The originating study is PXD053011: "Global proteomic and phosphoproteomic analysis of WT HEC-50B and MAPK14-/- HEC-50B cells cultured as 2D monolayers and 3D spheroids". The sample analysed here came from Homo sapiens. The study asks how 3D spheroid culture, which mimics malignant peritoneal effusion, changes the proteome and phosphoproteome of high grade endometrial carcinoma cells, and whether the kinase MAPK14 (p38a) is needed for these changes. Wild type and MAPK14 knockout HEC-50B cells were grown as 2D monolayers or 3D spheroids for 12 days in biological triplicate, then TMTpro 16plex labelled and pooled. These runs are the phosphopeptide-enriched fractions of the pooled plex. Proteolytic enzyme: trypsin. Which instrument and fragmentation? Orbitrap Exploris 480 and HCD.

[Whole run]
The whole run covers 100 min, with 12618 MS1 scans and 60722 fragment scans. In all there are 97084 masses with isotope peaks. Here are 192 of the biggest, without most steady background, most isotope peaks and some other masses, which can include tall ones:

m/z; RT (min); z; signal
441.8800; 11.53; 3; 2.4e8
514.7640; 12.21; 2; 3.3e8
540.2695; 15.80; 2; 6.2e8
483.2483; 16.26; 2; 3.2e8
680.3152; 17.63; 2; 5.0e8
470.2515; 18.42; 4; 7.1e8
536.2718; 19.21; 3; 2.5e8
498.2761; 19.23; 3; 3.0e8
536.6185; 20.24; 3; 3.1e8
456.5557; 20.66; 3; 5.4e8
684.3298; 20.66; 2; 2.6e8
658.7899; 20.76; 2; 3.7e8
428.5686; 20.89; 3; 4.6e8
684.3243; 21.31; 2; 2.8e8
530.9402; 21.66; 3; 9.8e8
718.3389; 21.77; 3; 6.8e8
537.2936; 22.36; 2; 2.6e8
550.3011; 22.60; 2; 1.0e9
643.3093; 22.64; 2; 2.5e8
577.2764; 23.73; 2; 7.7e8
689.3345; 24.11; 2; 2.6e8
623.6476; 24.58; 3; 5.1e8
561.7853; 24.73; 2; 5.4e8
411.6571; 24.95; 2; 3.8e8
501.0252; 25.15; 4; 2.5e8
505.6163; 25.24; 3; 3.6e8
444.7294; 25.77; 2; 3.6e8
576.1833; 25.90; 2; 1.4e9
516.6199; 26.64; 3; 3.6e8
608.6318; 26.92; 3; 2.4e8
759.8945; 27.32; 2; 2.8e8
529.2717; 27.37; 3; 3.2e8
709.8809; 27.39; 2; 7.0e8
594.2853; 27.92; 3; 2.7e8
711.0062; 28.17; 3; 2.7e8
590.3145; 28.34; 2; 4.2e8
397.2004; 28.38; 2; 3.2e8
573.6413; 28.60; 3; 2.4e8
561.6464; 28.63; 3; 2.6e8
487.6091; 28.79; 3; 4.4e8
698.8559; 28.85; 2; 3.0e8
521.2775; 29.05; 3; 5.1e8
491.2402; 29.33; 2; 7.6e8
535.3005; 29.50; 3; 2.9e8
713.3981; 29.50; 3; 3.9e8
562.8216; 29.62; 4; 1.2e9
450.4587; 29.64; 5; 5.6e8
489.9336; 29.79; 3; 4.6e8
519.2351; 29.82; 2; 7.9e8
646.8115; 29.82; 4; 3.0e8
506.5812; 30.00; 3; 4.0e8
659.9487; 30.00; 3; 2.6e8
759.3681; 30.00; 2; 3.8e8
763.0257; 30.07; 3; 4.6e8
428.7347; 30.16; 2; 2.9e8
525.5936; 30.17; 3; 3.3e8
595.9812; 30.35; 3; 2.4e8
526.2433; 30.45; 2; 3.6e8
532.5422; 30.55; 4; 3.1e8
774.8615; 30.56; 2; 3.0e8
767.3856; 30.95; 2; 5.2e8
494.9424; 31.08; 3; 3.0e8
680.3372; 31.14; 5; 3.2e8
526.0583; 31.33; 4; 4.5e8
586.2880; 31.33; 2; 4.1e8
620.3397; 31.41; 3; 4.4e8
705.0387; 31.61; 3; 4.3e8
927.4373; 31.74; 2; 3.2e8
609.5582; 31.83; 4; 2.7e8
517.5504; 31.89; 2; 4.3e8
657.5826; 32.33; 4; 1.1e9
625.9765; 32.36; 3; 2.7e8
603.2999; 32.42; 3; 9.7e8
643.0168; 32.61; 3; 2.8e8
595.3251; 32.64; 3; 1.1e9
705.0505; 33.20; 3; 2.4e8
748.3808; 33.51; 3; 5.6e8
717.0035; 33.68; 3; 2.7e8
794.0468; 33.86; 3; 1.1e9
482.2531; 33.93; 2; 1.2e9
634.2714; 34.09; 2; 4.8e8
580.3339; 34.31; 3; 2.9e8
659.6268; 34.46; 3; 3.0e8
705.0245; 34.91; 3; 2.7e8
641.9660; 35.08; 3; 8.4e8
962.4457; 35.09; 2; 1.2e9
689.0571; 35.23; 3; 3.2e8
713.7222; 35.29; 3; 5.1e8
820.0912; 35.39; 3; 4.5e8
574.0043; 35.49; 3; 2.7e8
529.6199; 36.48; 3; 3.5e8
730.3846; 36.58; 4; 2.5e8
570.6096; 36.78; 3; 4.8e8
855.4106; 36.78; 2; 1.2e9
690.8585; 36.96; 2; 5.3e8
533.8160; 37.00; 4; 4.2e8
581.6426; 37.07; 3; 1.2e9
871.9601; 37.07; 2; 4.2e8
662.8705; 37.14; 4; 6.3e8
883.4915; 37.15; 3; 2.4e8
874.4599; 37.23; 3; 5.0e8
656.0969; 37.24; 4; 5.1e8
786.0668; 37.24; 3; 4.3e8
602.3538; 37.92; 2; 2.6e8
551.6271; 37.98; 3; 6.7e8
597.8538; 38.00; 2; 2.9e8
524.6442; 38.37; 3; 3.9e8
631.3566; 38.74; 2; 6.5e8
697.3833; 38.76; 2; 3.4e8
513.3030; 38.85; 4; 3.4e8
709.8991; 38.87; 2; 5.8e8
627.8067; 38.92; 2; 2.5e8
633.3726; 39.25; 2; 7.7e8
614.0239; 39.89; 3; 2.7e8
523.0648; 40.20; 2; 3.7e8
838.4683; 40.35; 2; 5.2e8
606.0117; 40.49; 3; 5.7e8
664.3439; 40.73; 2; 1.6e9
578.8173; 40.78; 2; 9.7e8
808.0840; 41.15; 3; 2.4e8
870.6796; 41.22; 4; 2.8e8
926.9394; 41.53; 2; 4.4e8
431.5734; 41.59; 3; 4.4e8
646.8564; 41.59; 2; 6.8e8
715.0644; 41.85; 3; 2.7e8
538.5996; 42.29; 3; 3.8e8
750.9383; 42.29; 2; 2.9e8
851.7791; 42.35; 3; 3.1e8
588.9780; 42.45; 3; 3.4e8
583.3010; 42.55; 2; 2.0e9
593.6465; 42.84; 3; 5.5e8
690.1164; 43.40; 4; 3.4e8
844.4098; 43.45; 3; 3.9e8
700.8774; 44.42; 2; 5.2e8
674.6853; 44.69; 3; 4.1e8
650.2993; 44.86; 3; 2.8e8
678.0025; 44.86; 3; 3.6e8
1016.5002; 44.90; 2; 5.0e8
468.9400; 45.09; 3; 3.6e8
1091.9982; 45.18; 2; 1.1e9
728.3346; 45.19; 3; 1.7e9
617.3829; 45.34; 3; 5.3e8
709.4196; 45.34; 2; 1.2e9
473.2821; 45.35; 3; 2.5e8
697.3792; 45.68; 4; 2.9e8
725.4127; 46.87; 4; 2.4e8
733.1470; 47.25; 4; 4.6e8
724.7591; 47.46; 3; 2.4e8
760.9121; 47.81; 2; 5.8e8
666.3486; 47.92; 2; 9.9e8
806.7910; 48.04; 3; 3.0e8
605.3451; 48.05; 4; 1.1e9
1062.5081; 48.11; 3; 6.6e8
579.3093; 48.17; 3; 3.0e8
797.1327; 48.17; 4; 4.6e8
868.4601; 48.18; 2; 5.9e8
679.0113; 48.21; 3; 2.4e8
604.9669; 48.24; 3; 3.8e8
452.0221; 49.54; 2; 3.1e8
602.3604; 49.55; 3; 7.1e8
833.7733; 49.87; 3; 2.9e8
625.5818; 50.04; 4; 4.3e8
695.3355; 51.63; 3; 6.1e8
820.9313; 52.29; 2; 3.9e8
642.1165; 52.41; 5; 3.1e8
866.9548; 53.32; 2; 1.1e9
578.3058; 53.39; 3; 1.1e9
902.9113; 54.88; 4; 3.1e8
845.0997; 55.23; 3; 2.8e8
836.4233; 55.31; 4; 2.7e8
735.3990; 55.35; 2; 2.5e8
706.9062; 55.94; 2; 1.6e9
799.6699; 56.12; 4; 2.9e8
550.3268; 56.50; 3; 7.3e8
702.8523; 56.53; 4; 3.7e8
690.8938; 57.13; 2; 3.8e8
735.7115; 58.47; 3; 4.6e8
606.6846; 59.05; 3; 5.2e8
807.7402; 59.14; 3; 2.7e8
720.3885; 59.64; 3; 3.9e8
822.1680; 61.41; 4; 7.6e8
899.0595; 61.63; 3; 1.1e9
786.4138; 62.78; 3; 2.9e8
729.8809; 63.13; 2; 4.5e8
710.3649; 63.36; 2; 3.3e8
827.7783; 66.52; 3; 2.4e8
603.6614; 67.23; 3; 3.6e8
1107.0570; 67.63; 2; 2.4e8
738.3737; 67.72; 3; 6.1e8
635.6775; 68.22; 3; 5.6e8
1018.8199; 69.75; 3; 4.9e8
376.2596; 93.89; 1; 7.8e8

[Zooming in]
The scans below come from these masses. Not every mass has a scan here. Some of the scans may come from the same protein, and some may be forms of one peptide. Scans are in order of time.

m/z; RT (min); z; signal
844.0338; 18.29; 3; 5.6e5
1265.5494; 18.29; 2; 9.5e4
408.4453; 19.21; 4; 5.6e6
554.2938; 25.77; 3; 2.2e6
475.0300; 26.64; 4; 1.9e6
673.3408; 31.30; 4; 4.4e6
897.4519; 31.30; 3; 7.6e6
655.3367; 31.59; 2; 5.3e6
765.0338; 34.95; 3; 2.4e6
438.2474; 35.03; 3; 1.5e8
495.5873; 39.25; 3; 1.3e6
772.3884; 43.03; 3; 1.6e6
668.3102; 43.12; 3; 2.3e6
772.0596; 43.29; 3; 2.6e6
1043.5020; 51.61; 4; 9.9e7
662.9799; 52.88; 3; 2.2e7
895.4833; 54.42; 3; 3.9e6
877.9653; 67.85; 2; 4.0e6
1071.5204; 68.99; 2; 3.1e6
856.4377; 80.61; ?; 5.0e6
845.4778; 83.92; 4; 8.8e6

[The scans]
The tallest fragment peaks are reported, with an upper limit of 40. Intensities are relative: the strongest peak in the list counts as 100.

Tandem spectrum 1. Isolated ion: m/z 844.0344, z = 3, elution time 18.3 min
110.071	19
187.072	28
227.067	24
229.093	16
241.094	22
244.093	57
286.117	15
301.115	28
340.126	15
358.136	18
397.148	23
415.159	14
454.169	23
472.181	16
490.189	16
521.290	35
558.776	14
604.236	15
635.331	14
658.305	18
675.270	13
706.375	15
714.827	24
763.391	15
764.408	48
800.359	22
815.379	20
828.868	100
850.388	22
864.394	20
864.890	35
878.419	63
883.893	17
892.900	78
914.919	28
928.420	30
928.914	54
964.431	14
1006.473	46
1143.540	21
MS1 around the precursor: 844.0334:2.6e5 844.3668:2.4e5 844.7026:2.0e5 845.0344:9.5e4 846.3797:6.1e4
Best candidate: (tmtpro)-TDNAGDQHGGGGGGGGGAGAAGGGGGGEN
Confidence: high, 99%
Not ruled out: none close
Protein: Heterogeneous nuclear ribonucleoprotein L (HNRNPL, P14866)
Ion assignments:
110.071	19	imm H
187.072	28	internal GE
227.067	24	none
229.093	16	internal GGGG
241.094	22	none
244.093	57	y2-H2O
286.117	15	none
301.115	28	y3-H2O
340.126	15	none
358.136	18	y4-H2O
397.148	23	none
415.159	14	y5-H2O
454.169	23	none
472.181	16	y6-H2O
490.189	16	y6
521.290	35	b2
558.776	14	none
604.236	15	y8
635.331	14	b3
658.305	18	none
675.270	13	y9
706.375	15	b4
714.827	24	b13 2+
763.391	15	b5
764.408	48	none
800.359	22	b16 2+
815.379	20	none
828.868	100	b17 2+
850.388	22	none
864.394	20	b18 2+
864.890	35	b18 2+ isotope
878.419	63	b6
883.893	17	b19-H2O 2+
892.900	78	b19 2+
914.919	28	none
928.420	30	b20 2+
928.914	54	b20 2+ isotope
964.431	14	none
1006.473	46	b7
1143.540	21	b8

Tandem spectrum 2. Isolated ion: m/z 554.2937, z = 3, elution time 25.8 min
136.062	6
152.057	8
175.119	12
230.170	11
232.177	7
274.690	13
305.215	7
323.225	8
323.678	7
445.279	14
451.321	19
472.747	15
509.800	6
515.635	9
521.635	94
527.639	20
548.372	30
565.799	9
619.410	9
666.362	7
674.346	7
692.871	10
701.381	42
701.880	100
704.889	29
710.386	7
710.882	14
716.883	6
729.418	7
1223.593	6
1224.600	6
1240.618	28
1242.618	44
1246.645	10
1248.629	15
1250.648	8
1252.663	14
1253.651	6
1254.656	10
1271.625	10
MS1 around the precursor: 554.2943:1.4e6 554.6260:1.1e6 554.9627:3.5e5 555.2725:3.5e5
Best candidate: (tmtpro)-GGGS(ph)EGGRAPK(tmtpro)
Confidence: high, 99%
Not ruled out: none close
Protein: Heterogeneous nuclear ribonucleoprotein L (HNRNPL, P14866)
Ion assignments:
136.062	6	none
152.057	8	none
175.119	12	none
230.170	11	none
232.177	7	none
274.690	13	y2 2+
305.215	7	whole tag
323.225	8	none
323.678	7	none
445.279	14	y6 2+
451.321	19	y1
472.747	15	b8-H3PO4 2+
509.800	6	y7 2+
515.635	9	none
521.635	94	precursor-H3PO4 3+
527.639	20	none
548.372	30	y2
565.799	9	none
619.410	9	y3
666.362	7	none
674.346	7	b5-H3PO4
692.871	10	none
701.381	42	none
701.880	100	none
704.889	29	none
710.386	7	none
710.882	14	none
716.883	6	none
729.418	7	none
1223.593	6	none
1224.600	6	y9-H2O
1240.618	28	none
1242.618	44	y9
1246.645	10	none
1248.629	15	none
1250.648	8	none
1252.663	14	none
1253.651	6	none
1254.656	10	none
1271.625	10	none

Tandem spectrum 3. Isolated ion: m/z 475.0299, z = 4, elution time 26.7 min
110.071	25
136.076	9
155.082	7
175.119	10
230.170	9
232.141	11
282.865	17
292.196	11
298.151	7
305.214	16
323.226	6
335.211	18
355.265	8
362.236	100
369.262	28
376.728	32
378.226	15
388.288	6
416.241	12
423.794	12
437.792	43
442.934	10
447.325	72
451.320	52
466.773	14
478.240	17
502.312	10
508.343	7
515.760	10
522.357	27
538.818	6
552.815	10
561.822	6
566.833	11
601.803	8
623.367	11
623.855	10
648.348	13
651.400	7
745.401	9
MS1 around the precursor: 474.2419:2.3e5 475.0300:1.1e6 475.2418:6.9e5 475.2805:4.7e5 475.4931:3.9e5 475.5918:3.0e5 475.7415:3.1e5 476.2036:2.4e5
Best candidate: (tmtpro)-K(tmtpro)HEENEAK(tmtpro)
Confidence: high, 99%
Not ruled out: none close
Protein: Early endosome antigen 1 (EEA1, Q15075)
Ion assignments:
110.071	25	imm H
136.076	9	none
155.082	7	none
175.119	10	none
230.170	9	none
232.141	11	none
282.865	17	none
292.196	11	b2 3+
298.151	7	none
305.214	16	whole tag
323.226	6	none
335.211	18	b3 3+
355.265	8	none
362.236	100	none
369.262	28	b1 2+
376.728	32	none
378.226	15	b4 3+
388.288	6	none
416.241	12	b5 3+
423.794	12	none
437.792	43	b2 2+
442.934	10	none
447.325	72	none
451.320	52	y1
466.773	14	none
478.240	17	none
502.312	10	b3 2+
508.343	7	none
515.760	10	none
522.357	27	y2
538.818	6	none
552.815	10	none
561.822	6	none
566.833	11	b4 2+
601.803	8	none
623.367	11	none
623.855	10	b5 2+
648.348	13	none
651.400	7	y3
745.401	9	none

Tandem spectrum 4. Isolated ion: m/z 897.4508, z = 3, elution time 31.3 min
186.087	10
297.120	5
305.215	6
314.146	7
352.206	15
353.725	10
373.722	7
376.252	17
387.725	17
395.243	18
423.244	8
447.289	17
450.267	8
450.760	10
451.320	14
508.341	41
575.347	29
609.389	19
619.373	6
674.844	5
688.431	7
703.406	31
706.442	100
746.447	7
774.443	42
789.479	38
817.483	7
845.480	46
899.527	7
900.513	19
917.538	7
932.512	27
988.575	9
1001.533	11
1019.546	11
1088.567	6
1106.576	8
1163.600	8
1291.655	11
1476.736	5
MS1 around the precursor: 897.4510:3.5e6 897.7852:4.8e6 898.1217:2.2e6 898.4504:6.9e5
Best candidate: (tmtpro)-AAQQAASSSGQGQQAQT(ph)PTGK(tmtpro)
Confidence: high, 99%
Not ruled out: none close
Protein: Casein kinase I isoform alpha (CSNK1A1, P48729)
Ion assignments:
186.087	10	internal GQ
297.120	5	none
305.215	6	whole tag
314.146	7	internal QGQ
352.206	15	none
353.725	10	y4 2+
373.722	7	none
376.252	17	b1
387.725	17	none
395.243	18	y5-H3PO4 2+
423.244	8	none
447.289	17	b2
450.267	8	none
450.760	10	none
451.320	14	y1
508.341	41	y2
575.347	29	b3
609.389	19	y3
619.373	6	none
674.844	5	none
688.431	7	y4-H2O
703.406	31	b4
706.442	100	y4
746.447	7	a5
774.443	42	b5
789.479	38	y5-H3PO4
817.483	7	a6
845.480	46	b6
899.527	7	none
900.513	19	none
917.538	7	y6-H3PO4
932.512	27	b7
988.575	9	y7-H3PO4
1001.533	11	b8-H2O
1019.546	11	b8
1088.567	6	b9-H2O
1106.576	8	b9
1163.600	8	b10
1291.655	11	b11
1476.736	5	b13

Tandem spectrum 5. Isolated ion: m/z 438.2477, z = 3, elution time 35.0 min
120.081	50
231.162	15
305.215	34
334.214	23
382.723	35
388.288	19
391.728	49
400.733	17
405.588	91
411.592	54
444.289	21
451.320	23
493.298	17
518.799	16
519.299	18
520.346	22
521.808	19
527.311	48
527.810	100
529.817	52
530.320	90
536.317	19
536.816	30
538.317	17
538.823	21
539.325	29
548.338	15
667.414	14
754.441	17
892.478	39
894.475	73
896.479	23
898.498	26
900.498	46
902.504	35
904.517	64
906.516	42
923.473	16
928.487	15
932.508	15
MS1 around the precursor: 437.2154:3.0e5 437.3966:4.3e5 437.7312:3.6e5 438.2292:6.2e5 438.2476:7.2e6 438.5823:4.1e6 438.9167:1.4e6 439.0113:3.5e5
Best candidate: unassigned

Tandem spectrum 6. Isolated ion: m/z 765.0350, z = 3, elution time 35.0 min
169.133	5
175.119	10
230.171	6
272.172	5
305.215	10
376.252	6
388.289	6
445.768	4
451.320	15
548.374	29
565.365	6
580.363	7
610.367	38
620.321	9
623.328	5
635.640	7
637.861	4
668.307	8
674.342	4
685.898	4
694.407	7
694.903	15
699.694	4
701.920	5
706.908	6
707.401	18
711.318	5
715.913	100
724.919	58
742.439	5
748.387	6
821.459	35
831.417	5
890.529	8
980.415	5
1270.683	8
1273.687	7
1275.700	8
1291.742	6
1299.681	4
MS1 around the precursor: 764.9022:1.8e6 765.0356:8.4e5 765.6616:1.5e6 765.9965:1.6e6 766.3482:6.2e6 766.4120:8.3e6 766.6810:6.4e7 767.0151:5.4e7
Best candidate: (tmtpro)-QS(ph)GDGQESTEPVENK(tmtpro)
Confidence: medium, 75%
Not ruled out: (tmtpro)-QSGDGQES(ph)TEPVENK(tmtpro) (very low, 10%); (tmtpro)-QSGDGQEST(ph)EPVENK(tmtpro) (very low, 5%)
Localization is not certain.
Protein: Protein CASC3 (CASC3, O15234)
Ion assignments (top candidate):
169.133	5	none
175.119	10	none
230.171	6	none
272.172	5	none
305.215	10	whole tag
376.252	6	none
388.289	6	none
445.768	4	y5 2+
451.320	15	y1
548.374	29	none
565.365	6	y2
580.363	7	none
610.367	38	none
620.321	9	none
623.328	5	none
635.640	7	none
637.861	4	none
668.307	8	none
674.342	4	b4-H3PO4
685.898	4	none
694.407	7	y3
694.903	15	none
699.694	4	none
701.920	5	none
706.908	6	none
707.401	18	none
711.318	5	none
715.913	100	none
724.919	58	none
742.439	5	none
748.387	6	none
821.459	35	none
831.417	5	none
890.529	8	y5
980.415	5	none
1270.683	8	none
1273.687	7	none
1275.700	8	none
1291.742	6	none
1299.681	4	none

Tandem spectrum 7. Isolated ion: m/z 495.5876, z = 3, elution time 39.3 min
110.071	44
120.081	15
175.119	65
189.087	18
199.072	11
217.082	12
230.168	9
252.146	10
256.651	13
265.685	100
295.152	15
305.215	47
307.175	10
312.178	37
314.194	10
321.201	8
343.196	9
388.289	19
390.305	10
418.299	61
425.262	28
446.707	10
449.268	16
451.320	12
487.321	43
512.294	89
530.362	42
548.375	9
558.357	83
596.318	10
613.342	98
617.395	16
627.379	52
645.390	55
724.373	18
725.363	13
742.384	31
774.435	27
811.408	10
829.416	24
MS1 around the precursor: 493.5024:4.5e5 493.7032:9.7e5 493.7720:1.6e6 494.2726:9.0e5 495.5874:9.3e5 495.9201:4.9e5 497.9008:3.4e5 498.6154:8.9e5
Best candidate: (tmtpro)-LS(ph)ASETSLHR
Confidence: high, 99%
Not ruled out: none close
Protein: Early endosome antigen 1 (EEA1, Q15075)
Ion assignments:
110.071	44	imm H
120.081	15	none
175.119	65	y1
189.087	18	internal TS
199.072	11	internal SE-H2O
217.082	12	internal SE
230.168	9	none
252.146	10	none
256.651	13	y4 2+
265.685	100	none
295.152	15	y2-NH3
305.215	47	whole tag
307.175	10	y5 2+
312.178	37	y2
314.194	10	none
321.201	8	none
343.196	9	none
388.289	19	none
390.305	10	a1
418.299	61	b1
425.262	28	y3
446.707	10	none
449.268	16	none
451.320	12	none
487.321	43	b2-H3PO4
512.294	89	y4
530.362	42	none
548.375	9	none
558.357	83	b3-H3PO4
596.318	10	y5-NH3
613.342	98	y5
617.395	16	none
627.379	52	none
645.390	55	b4-H3PO4
724.373	18	y6-H2O
725.363	13	b4-H2O
742.384	31	y6
774.435	27	b5-H3PO4
811.408	10	y7-H2O
829.416	24	y7

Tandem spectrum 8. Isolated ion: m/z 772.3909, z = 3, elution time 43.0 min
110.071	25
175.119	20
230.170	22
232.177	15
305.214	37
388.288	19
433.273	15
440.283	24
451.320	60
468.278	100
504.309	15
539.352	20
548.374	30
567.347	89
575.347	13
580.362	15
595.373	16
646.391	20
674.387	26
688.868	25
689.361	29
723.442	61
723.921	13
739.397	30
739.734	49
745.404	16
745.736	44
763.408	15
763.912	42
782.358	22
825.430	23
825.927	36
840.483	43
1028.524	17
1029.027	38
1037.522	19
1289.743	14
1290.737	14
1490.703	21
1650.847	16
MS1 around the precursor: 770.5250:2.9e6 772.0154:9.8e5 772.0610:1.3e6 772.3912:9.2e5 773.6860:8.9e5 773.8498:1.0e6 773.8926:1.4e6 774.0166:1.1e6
Best candidate: (tmtpro)-YVPPSSTDRS(ph)PYEK(tmtpro) via the M+1 peak
Confidence: low, 60%
Not ruled out: (tmtpro)-YVPPS(ph)STDRSPYEK(tmtpro) via the M+1 peak (very low, 10%); (tmtpro)-YVPPSS(ph)TDRSPYEK(tmtpro) via the M+1 peak (very low, 5%)
Localization is not certain.
Protein: Mucin-1 (MUC1, P15941), if the peptide is right
Ion assignments (top candidate):
110.071	25	none
175.119	20	none
230.170	22	none
232.177	15	none
305.214	37	whole tag
388.288	19	none
433.273	15	none
440.283	24	a1
451.320	60	y1
468.278	100	b1
504.309	15	none
539.352	20	a2
548.374	30	none
567.347	89	b2
575.347	13	none
580.362	15	y2
595.373	16	none
646.391	20	b3-H2O
674.387	26	none
688.868	25	none
689.361	29	none
723.442	61	none
723.921	13	none
739.397	30	precursor-H3PO4 3+
739.734	49	precursor-H3PO4 3+ isotope
745.404	16	none
745.736	44	none
763.408	15	none
763.912	42	none
782.358	22	none
825.430	23	y12-H3PO4 2+
825.927	36	y12-H3PO4 2+ isotope
840.483	43	y4
1028.524	17	none
1029.027	38	none
1037.522	19	none
1289.743	14	none
1290.737	14	none
1490.703	21	none
1650.847	16	none

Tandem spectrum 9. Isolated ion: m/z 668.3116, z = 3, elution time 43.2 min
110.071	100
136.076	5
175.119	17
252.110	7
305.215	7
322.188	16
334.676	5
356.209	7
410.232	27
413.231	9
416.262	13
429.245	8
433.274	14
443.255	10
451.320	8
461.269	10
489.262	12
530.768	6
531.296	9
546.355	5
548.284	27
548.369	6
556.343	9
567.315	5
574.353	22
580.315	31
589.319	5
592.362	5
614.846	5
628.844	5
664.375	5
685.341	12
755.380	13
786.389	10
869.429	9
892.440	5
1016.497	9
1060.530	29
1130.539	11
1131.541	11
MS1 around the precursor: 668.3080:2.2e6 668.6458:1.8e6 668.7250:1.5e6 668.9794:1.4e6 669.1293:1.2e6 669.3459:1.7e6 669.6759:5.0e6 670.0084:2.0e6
Best candidate: (tmtpro)-S(ph)SIHNFM(ox)THPEFR
Confidence: low, 50%
Not ruled out: (tmtpro)-SS(ph)IHNFM(ox)THPEFR (low, 50%)
Localization is not certain.
Protein: Plasma membrane calcium-transporting ATPase 1 (ATP2B1, P20020)
Ion assignments (top candidate):
110.071	100	imm H
136.076	5	none
175.119	17	y1
252.110	7	internal HN
305.215	7	whole tag
322.188	16	y2
334.676	5	none
356.209	7	b4-H3PO4 2+
410.232	27	none
413.231	9	b5-H3PO4 2+
416.262	13	none
429.245	8	none
433.274	14	none
443.255	10	none
451.320	8	none
461.269	10	b2-H3PO4
489.262	12	none
530.768	6	none
531.296	9	none
546.355	5	none
548.284	27	y4
548.369	6	none
556.343	9	none
567.315	5	none
574.353	22	b3-H3PO4
580.315	31	none
589.319	5	none
592.362	5	none
614.846	5	none
628.844	5	none
664.375	5	none
685.341	12	y5
755.380	13	none
786.389	10	y6
869.429	9	y7-CH4SO
892.440	5	none
1016.497	9	y8-CH4SO
1060.530	29	none
1130.539	11	y9-CH4SO
1131.541	11	y9-CH4SO isotope

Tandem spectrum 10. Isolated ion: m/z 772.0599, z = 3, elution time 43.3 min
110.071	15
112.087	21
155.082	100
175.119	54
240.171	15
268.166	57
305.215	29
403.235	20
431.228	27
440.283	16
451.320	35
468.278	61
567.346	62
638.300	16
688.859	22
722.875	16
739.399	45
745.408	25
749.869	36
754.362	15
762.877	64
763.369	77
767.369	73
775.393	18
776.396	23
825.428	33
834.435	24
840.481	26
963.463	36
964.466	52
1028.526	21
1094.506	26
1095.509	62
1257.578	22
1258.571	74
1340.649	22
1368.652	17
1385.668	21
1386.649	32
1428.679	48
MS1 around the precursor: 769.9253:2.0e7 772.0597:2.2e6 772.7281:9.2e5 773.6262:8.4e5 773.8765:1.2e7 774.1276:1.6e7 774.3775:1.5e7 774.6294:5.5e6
Best candidate: (tmtpro)-YVPPSSTDRS(ph)PYEK(tmtpro)
Confidence: low, 55%
Not ruled out: (tmtpro)-YVPPS(ph)STDRSPYEK(tmtpro) (very low, 15%); (tmtpro)-YVPPSS(ph)TDRSPYEK(tmtpro) (very low, 10%); (tmtpro)-YVPPSST(ph)DRSPYEK(tmtpro) (very low, 5%)
Localization is not certain.
Protein: Mucin-1 (MUC1, P15941)
Ion assignments (top candidate):
110.071	15	none
112.087	21	imm R-NH3
155.082	100	none
175.119	54	none
240.171	15	none
268.166	57	none
305.215	29	whole tag
403.235	20	none
431.228	27	none
440.283	16	a1
451.320	35	y1
468.278	61	b1
567.346	62	b2
638.300	16	none
688.859	22	b10-H3PO4 2+
722.875	16	none
739.399	45	precursor-H3PO4 3+
745.408	25	none
749.869	36	none
754.362	15	none
762.877	64	none
763.369	77	none
767.369	73	none
775.393	18	none
776.396	23	none
825.428	33	y12-H3PO4 2+
834.435	24	none
840.481	26	y4
963.463	36	none
964.466	52	none
1028.526	21	none
1094.506	26	none
1095.509	62	none
1257.578	22	none
1258.571	74	none
1340.649	22	none
1368.652	17	none
1385.668	21	none
1386.649	32	none
1428.679	48	none

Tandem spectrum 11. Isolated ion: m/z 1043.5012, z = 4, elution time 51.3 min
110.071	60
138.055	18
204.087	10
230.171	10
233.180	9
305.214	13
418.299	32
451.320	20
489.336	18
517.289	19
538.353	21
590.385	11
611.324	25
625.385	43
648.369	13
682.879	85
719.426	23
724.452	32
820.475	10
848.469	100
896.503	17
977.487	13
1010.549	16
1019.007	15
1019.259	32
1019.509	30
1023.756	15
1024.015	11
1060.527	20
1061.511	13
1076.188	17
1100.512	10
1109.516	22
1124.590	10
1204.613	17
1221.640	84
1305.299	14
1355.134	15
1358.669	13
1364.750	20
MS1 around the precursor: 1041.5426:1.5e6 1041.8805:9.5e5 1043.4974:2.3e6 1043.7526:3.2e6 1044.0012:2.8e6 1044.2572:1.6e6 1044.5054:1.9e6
Best candidate: (tmtpro)-LATEEPPPRS(ph)PPESESEPYTFSHPNNGDVSSK(tmtpro)
Confidence: high, 98%
Not ruled out: none close
Protein: CUB domain-containing protein 1 (CDCP1, Q9H5V8)
Ion assignments:
110.071	60	imm H
138.055	18	none
204.087	10	none
230.171	10	none
233.180	9	none
305.214	13	whole tag
418.299	32	b1
451.320	20	y1
489.336	18	b2
517.289	19	none
538.353	21	y2
590.385	11	b3
611.324	25	y9 2+
625.385	43	y3
648.369	13	b9 2+
682.879	85	b10-H3PO4 2+
719.426	23	b4
724.452	32	y4
820.475	10	a5
848.469	100	b5
896.503	17	y6
977.487	13	y15 2+
1010.549	16	y7
1019.007	15	precursor-H3PO4 4+
1019.259	32	precursor-H3PO4 4+ isotope
1019.509	30	precursor-H3PO4 4+ 2nd isotope
1023.756	15	none
1024.015	11	none
1060.527	20	b17-H3PO4 2+
1061.511	13	none
1076.188	17	none
1100.512	10	b17-H2O 2+
1109.516	22	b17 2+
1124.590	10	y8
1204.613	17	y9-NH3
1221.640	84	y9
1305.299	14	none
1355.134	15	y22 2+
1358.669	13	none
1364.750	20	b10-H3PO4

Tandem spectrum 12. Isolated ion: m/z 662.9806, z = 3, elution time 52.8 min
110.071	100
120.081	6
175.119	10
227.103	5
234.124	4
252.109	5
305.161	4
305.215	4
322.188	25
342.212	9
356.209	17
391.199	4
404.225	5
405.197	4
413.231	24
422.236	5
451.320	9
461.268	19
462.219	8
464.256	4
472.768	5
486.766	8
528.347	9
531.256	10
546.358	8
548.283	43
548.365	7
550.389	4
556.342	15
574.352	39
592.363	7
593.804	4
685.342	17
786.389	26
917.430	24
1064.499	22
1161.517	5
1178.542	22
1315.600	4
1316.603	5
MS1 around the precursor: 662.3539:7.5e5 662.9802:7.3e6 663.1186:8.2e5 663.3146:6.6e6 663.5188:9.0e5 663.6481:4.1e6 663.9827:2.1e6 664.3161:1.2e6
Best candidate: (tmtpro)-S(ph)SIHNFMTHPEFR
Confidence: low, 60%
Not ruled out: (tmtpro)-SS(ph)IHNFMTHPEFR (very low, 35%)
Localization is not certain.
Protein: Plasma membrane calcium-transporting ATPase 1 (ATP2B1, P20020)
Ion assignments (top candidate):
110.071	100	imm H
120.081	6	imm F
175.119	10	y1
227.103	5	internal PE
234.124	4	none
252.109	5	internal HN
305.161	4	y2-NH3
305.215	4	whole tag
322.188	25	y2
342.212	9	none
356.209	17	b4-H3PO4 2+
391.199	4	none
404.225	5	none
405.197	4	b4 2+
413.231	24	b5-H3PO4 2+
422.236	5	none
451.320	9	none
461.268	19	b2-H3PO4
462.219	8	b5 2+
464.256	4	none
472.768	5	none
486.766	8	b6-H3PO4 2+
528.347	9	none
531.256	10	none
546.358	8	none
548.283	43	y4
548.365	7	none
550.389	4	none
556.342	15	none
574.352	39	b3-H3PO4
592.363	7	none
593.804	4	none
685.342	17	y5
786.389	26	y6
917.430	24	y7
1064.499	22	y8
1161.517	5	y9-NH3
1178.542	22	y9
1315.600	4	y10
1316.603	5	y10 isotope

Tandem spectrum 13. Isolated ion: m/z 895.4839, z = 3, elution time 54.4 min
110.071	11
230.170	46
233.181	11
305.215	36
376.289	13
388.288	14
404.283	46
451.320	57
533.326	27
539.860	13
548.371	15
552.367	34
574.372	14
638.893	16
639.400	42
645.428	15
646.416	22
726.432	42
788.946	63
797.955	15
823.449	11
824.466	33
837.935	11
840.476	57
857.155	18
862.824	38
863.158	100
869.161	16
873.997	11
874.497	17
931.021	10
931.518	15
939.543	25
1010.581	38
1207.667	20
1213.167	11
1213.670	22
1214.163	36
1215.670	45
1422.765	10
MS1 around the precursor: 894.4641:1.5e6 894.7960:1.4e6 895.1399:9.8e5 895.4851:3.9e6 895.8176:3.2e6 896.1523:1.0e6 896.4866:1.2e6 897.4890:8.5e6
Best candidate: (tmtpro)-VELK(tmtpro)S(ph)EANDAVNSSTK(tmtpro)
Confidence: high, 99%
Not ruled out: none close
Protein: Protein CASC3 (CASC3, O15234)
Ion assignments:
110.071	11	none
230.170	46	none
233.181	11	none
305.215	36	whole tag
376.289	13	a1
388.288	14	none
404.283	46	b1
451.320	57	y1
533.326	27	b2
539.860	13	b4 2+
548.371	15	none
552.367	34	y2
574.372	14	b5-H3PO4 2+
638.893	16	b6-H3PO4 2+
639.400	42	y3
645.428	15	none
646.416	22	b3
726.432	42	y4
788.946	63	b9-H3PO4 2+
797.955	15	none
823.449	11	y5-NH3
824.466	33	b10-H3PO4 2+
837.935	11	b9 2+
840.476	57	y5
857.155	18	none
862.824	38	precursor-H3PO4 3+
863.158	100	precursor-H3PO4 3+ isotope
869.161	16	none
873.997	11	b11-H3PO4 2+
874.497	17	b11-H3PO4 2+ isotope
931.021	10	b12-H3PO4 2+
931.518	15	b12-H3PO4 2+ isotope
939.543	25	y6
1010.581	38	y7
1207.667	20	none
1213.167	11	none
1213.670	22	none
1214.163	36	none
1215.670	45	none
1422.765	10	none

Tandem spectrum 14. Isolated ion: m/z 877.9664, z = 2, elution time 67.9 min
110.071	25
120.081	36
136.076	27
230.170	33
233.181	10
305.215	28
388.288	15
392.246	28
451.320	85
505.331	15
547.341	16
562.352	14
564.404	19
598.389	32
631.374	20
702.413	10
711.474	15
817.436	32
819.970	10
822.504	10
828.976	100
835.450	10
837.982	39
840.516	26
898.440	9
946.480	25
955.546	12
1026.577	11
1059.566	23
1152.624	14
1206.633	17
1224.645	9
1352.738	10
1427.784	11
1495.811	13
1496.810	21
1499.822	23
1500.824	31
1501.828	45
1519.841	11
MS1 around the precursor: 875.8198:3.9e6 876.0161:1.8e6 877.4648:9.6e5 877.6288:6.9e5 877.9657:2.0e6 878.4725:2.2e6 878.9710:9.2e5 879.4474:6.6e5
Best candidate: (tmtpro)-SLGS(ph)ADELFK(tmtpro)
Confidence: high, 99%
Not ruled out: none close
Protein: Early endosome antigen 1 (EEA1, Q15075)
Ion assignments:
110.071	25	none
120.081	36	imm F
136.076	27	none
230.170	33	none
233.181	10	none
305.215	28	whole tag
388.288	15	none
392.246	28	b1
451.320	85	y1
505.331	15	b2
547.341	16	none
562.352	14	b3
564.404	19	none
598.389	32	y2
631.374	20	b4-H3PO4
702.413	10	b5-H3PO4
711.474	15	y3
817.436	32	b6-H3PO4
819.970	10	none
822.504	10	y4-H2O
828.976	100	precursor-H3PO4 2+
835.450	10	none
837.982	39	none
840.516	26	y4
898.440	9	none
946.480	25	b7-H3PO4
955.546	12	y5
1026.577	11	y6
1059.566	23	b8-H3PO4
1152.624	14	y8-H3PO4
1206.633	17	b9-H3PO4
1224.645	9	none
1352.738	10	none
1427.784	11	none
1495.811	13	none
1496.810	21	none
1499.822	23	none
1500.824	31	none
1501.828	45	none
1519.841	11	none

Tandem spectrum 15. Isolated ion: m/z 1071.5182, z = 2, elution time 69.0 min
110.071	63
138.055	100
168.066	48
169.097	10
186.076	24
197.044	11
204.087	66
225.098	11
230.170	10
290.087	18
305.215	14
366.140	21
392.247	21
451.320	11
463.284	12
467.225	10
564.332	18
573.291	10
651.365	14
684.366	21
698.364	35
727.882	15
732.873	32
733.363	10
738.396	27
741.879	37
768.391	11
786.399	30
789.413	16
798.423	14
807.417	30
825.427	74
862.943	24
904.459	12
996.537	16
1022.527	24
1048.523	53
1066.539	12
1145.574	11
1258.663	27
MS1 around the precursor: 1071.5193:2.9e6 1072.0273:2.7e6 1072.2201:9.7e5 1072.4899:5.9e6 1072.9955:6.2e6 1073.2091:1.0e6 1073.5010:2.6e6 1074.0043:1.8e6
Best candidate: (tmtpro)-SATSSSPGS(ph)PLHSLETSL
Confidence: fairly high, 90%
Not ruled out: (tmtpro)-SATSSSPGS(ph)PIHSLETSL (very low, 5%)
The I/L forms fit the peaks equally well.
Protein: Plasma membrane calcium-transporting ATPase 1 (ATP2B1, P20020) (or a close relative)
Ion assignments (top candidate):
110.071	63	imm H
138.055	100	none
168.066	48	none
169.097	10	none
186.076	24	none
197.044	11	none
204.087	66	none
225.098	11	internal HS
230.170	10	none
290.087	18	none
305.215	14	whole tag
366.140	21	none
392.247	21	b1
451.320	11	none
463.284	12	b2
467.225	10	internal HSLE
564.332	18	b3
573.291	10	none
651.365	14	b4
684.366	21	none
698.364	35	b12-H3PO4 2+
727.882	15	none
732.873	32	none
733.363	10	none
738.396	27	b5
741.879	37	b13-H3PO4 2+
768.391	11	y7-H2O
786.399	30	y7
789.413	16	none
798.423	14	b14-H3PO4 2+
807.417	30	b6-H2O
825.427	74	b6
862.943	24	b15-H3PO4 2+
904.459	12	none
996.537	16	y9
1022.527	24	precursor-H3PO4 2+
1048.523	53	b9-H3PO4
1066.539	12	none
1145.574	11	b10-H3PO4
1258.663	27	b11-H3PO4

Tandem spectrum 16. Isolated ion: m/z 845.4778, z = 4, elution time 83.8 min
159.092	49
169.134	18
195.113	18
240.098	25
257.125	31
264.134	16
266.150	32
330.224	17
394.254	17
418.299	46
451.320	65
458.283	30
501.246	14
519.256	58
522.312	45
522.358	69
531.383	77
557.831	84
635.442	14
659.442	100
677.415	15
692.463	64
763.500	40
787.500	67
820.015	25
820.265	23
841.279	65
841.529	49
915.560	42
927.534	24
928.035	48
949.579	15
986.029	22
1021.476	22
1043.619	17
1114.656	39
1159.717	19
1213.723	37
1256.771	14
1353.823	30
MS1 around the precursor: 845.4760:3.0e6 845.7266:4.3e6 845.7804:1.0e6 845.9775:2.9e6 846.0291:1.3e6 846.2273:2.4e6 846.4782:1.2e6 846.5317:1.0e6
Best candidate: (tmtpro)-LLQQQQAVPVPPAPSS(ph)PPPLWAGLAK(tmtpro)
Confidence: medium, 80%
Not ruled out: (tmtpro)-LLQQQQAVPVPPAPS(ph)SPPPLWAGLAK(tmtpro) (very low, 20%)
Localization is not certain.
Protein: GRB10-interacting GYF protein 1 (GIGYF1, O75420)
Ion assignments (top candidate):
159.092	49	imm W
169.134	18	none
195.113	18	internal PP
240.098	25	none
257.125	31	internal QQ
264.134	16	none
266.150	32	internal PPA
330.224	17	none
394.254	17	none
418.299	46	b1
451.320	65	y1
458.283	30	none
501.246	14	none
519.256	58	none
522.312	45	none
522.358	69	y2
531.383	77	b2
557.831	84	none
635.442	14	y3
659.442	100	b3
677.415	15	y10 2+
692.463	64	y4
763.500	40	y5
787.500	67	b4
820.015	25	none
820.265	23	none
841.279	65	none
841.529	49	none
915.560	42	b5
927.534	24	none
928.035	48	none
949.579	15	y6
986.029	22	none
1021.476	22	none
1043.619	17	b6
1114.656	39	b7
1159.717	19	y8
1213.723	37	b8
1256.771	14	y9
1353.823	30	y10

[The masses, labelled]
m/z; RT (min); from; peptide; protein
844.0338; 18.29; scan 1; (tmtpro)-TDNAGDQHGGGGGGGGGAGAAGGGGGGEN; HNRNPL
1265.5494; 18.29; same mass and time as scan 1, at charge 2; (tmtpro)-TDNAGDQHGGGGGGGGGAGAAGGGGGGEN; HNRNPL
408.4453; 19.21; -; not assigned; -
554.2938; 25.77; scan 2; (tmtpro)-GGGS(ph)EGGRAPK(tmtpro); HNRNPL
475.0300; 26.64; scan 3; (tmtpro)-K(tmtpro)HEENEAK(tmtpro); EEA1
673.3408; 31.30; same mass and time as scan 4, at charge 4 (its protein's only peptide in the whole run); (tmtpro)-AAQQAASSSGQGQQAQT(ph)PTGK(tmtpro); CSNK1A1 (rests on one peptide)
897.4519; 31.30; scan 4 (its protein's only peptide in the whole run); (tmtpro)-AAQQAASSSGQGQQAQT(ph)PTGK(tmtpro); CSNK1A1 (rests on one peptide)
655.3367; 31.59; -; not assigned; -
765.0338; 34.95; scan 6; (tmtpro)-QS(ph)GDGQESTEPVENK(tmtpro) (site uncertain); CASC3
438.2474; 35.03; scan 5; not assigned; -
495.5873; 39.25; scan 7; (tmtpro)-LS(ph)ASETSLHR; EEA1
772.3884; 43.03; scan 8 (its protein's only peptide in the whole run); (tmtpro)-YVPPSSTDRS(ph)PYEK(tmtpro) via the M+1 peak (uncertain); MUC1, if the peptide is right (rests on one peptide)
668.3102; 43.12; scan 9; (tmtpro)-S(ph)SIHNFM(ox)THPEFR (site uncertain); ATP2B1
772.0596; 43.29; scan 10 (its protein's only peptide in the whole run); (tmtpro)-YVPPSSTDRS(ph)PYEK(tmtpro) (site uncertain); MUC1 (rests on one peptide)
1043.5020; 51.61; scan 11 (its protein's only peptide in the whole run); (tmtpro)-LATEEPPPRS(ph)PPESESEPYTFSHPNNGDVSSK(tmtpro); CDCP1 (rests on one peptide)
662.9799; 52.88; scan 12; (tmtpro)-S(ph)SIHNFMTHPEFR (site uncertain); ATP2B1
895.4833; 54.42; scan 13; (tmtpro)-VELK(tmtpro)S(ph)EANDAVNSSTK(tmtpro); CASC3
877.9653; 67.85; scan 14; (tmtpro)-SLGS(ph)ADELFK(tmtpro); EEA1
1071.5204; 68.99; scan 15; (tmtpro)-SATSSSPGS(ph)PLHSLETSL; ATP2B1 (or a close relative)
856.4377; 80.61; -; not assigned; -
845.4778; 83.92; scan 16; (tmtpro)-LLQQQQAVPVPPAPSS(ph)PPPLWAGLAK(tmtpro) (site uncertain); GIGYF1

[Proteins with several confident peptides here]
- Scans 1 and 2: 2 peptides of Heterogeneous nuclear ribonucleoprotein L (HNRNPL, P14866). These scans cover residues 49-59 and 63-91 of its 589 residues.
- Scans 3, 7 and 14: 3 peptides of Early endosome antigen 1 (EEA1, Q15075). These scans cover residues 49-58, 353-362 and 1231-1238 of its 1411 residues.
- Scans 6 and 13: 2 peptides of Protein CASC3 (CASC3, O15234). These scans cover residues 113-128 and 147-161 of its 703 residues.
- Scans 9, 12 and 15: 2 peptides of Plasma membrane calcium-transporting ATPase 1 (ATP2B1, P20020). These scans cover residues 1139-1151 and 1203-1220 of its 1220 residues. 1 of the peptides could also come from a close relative.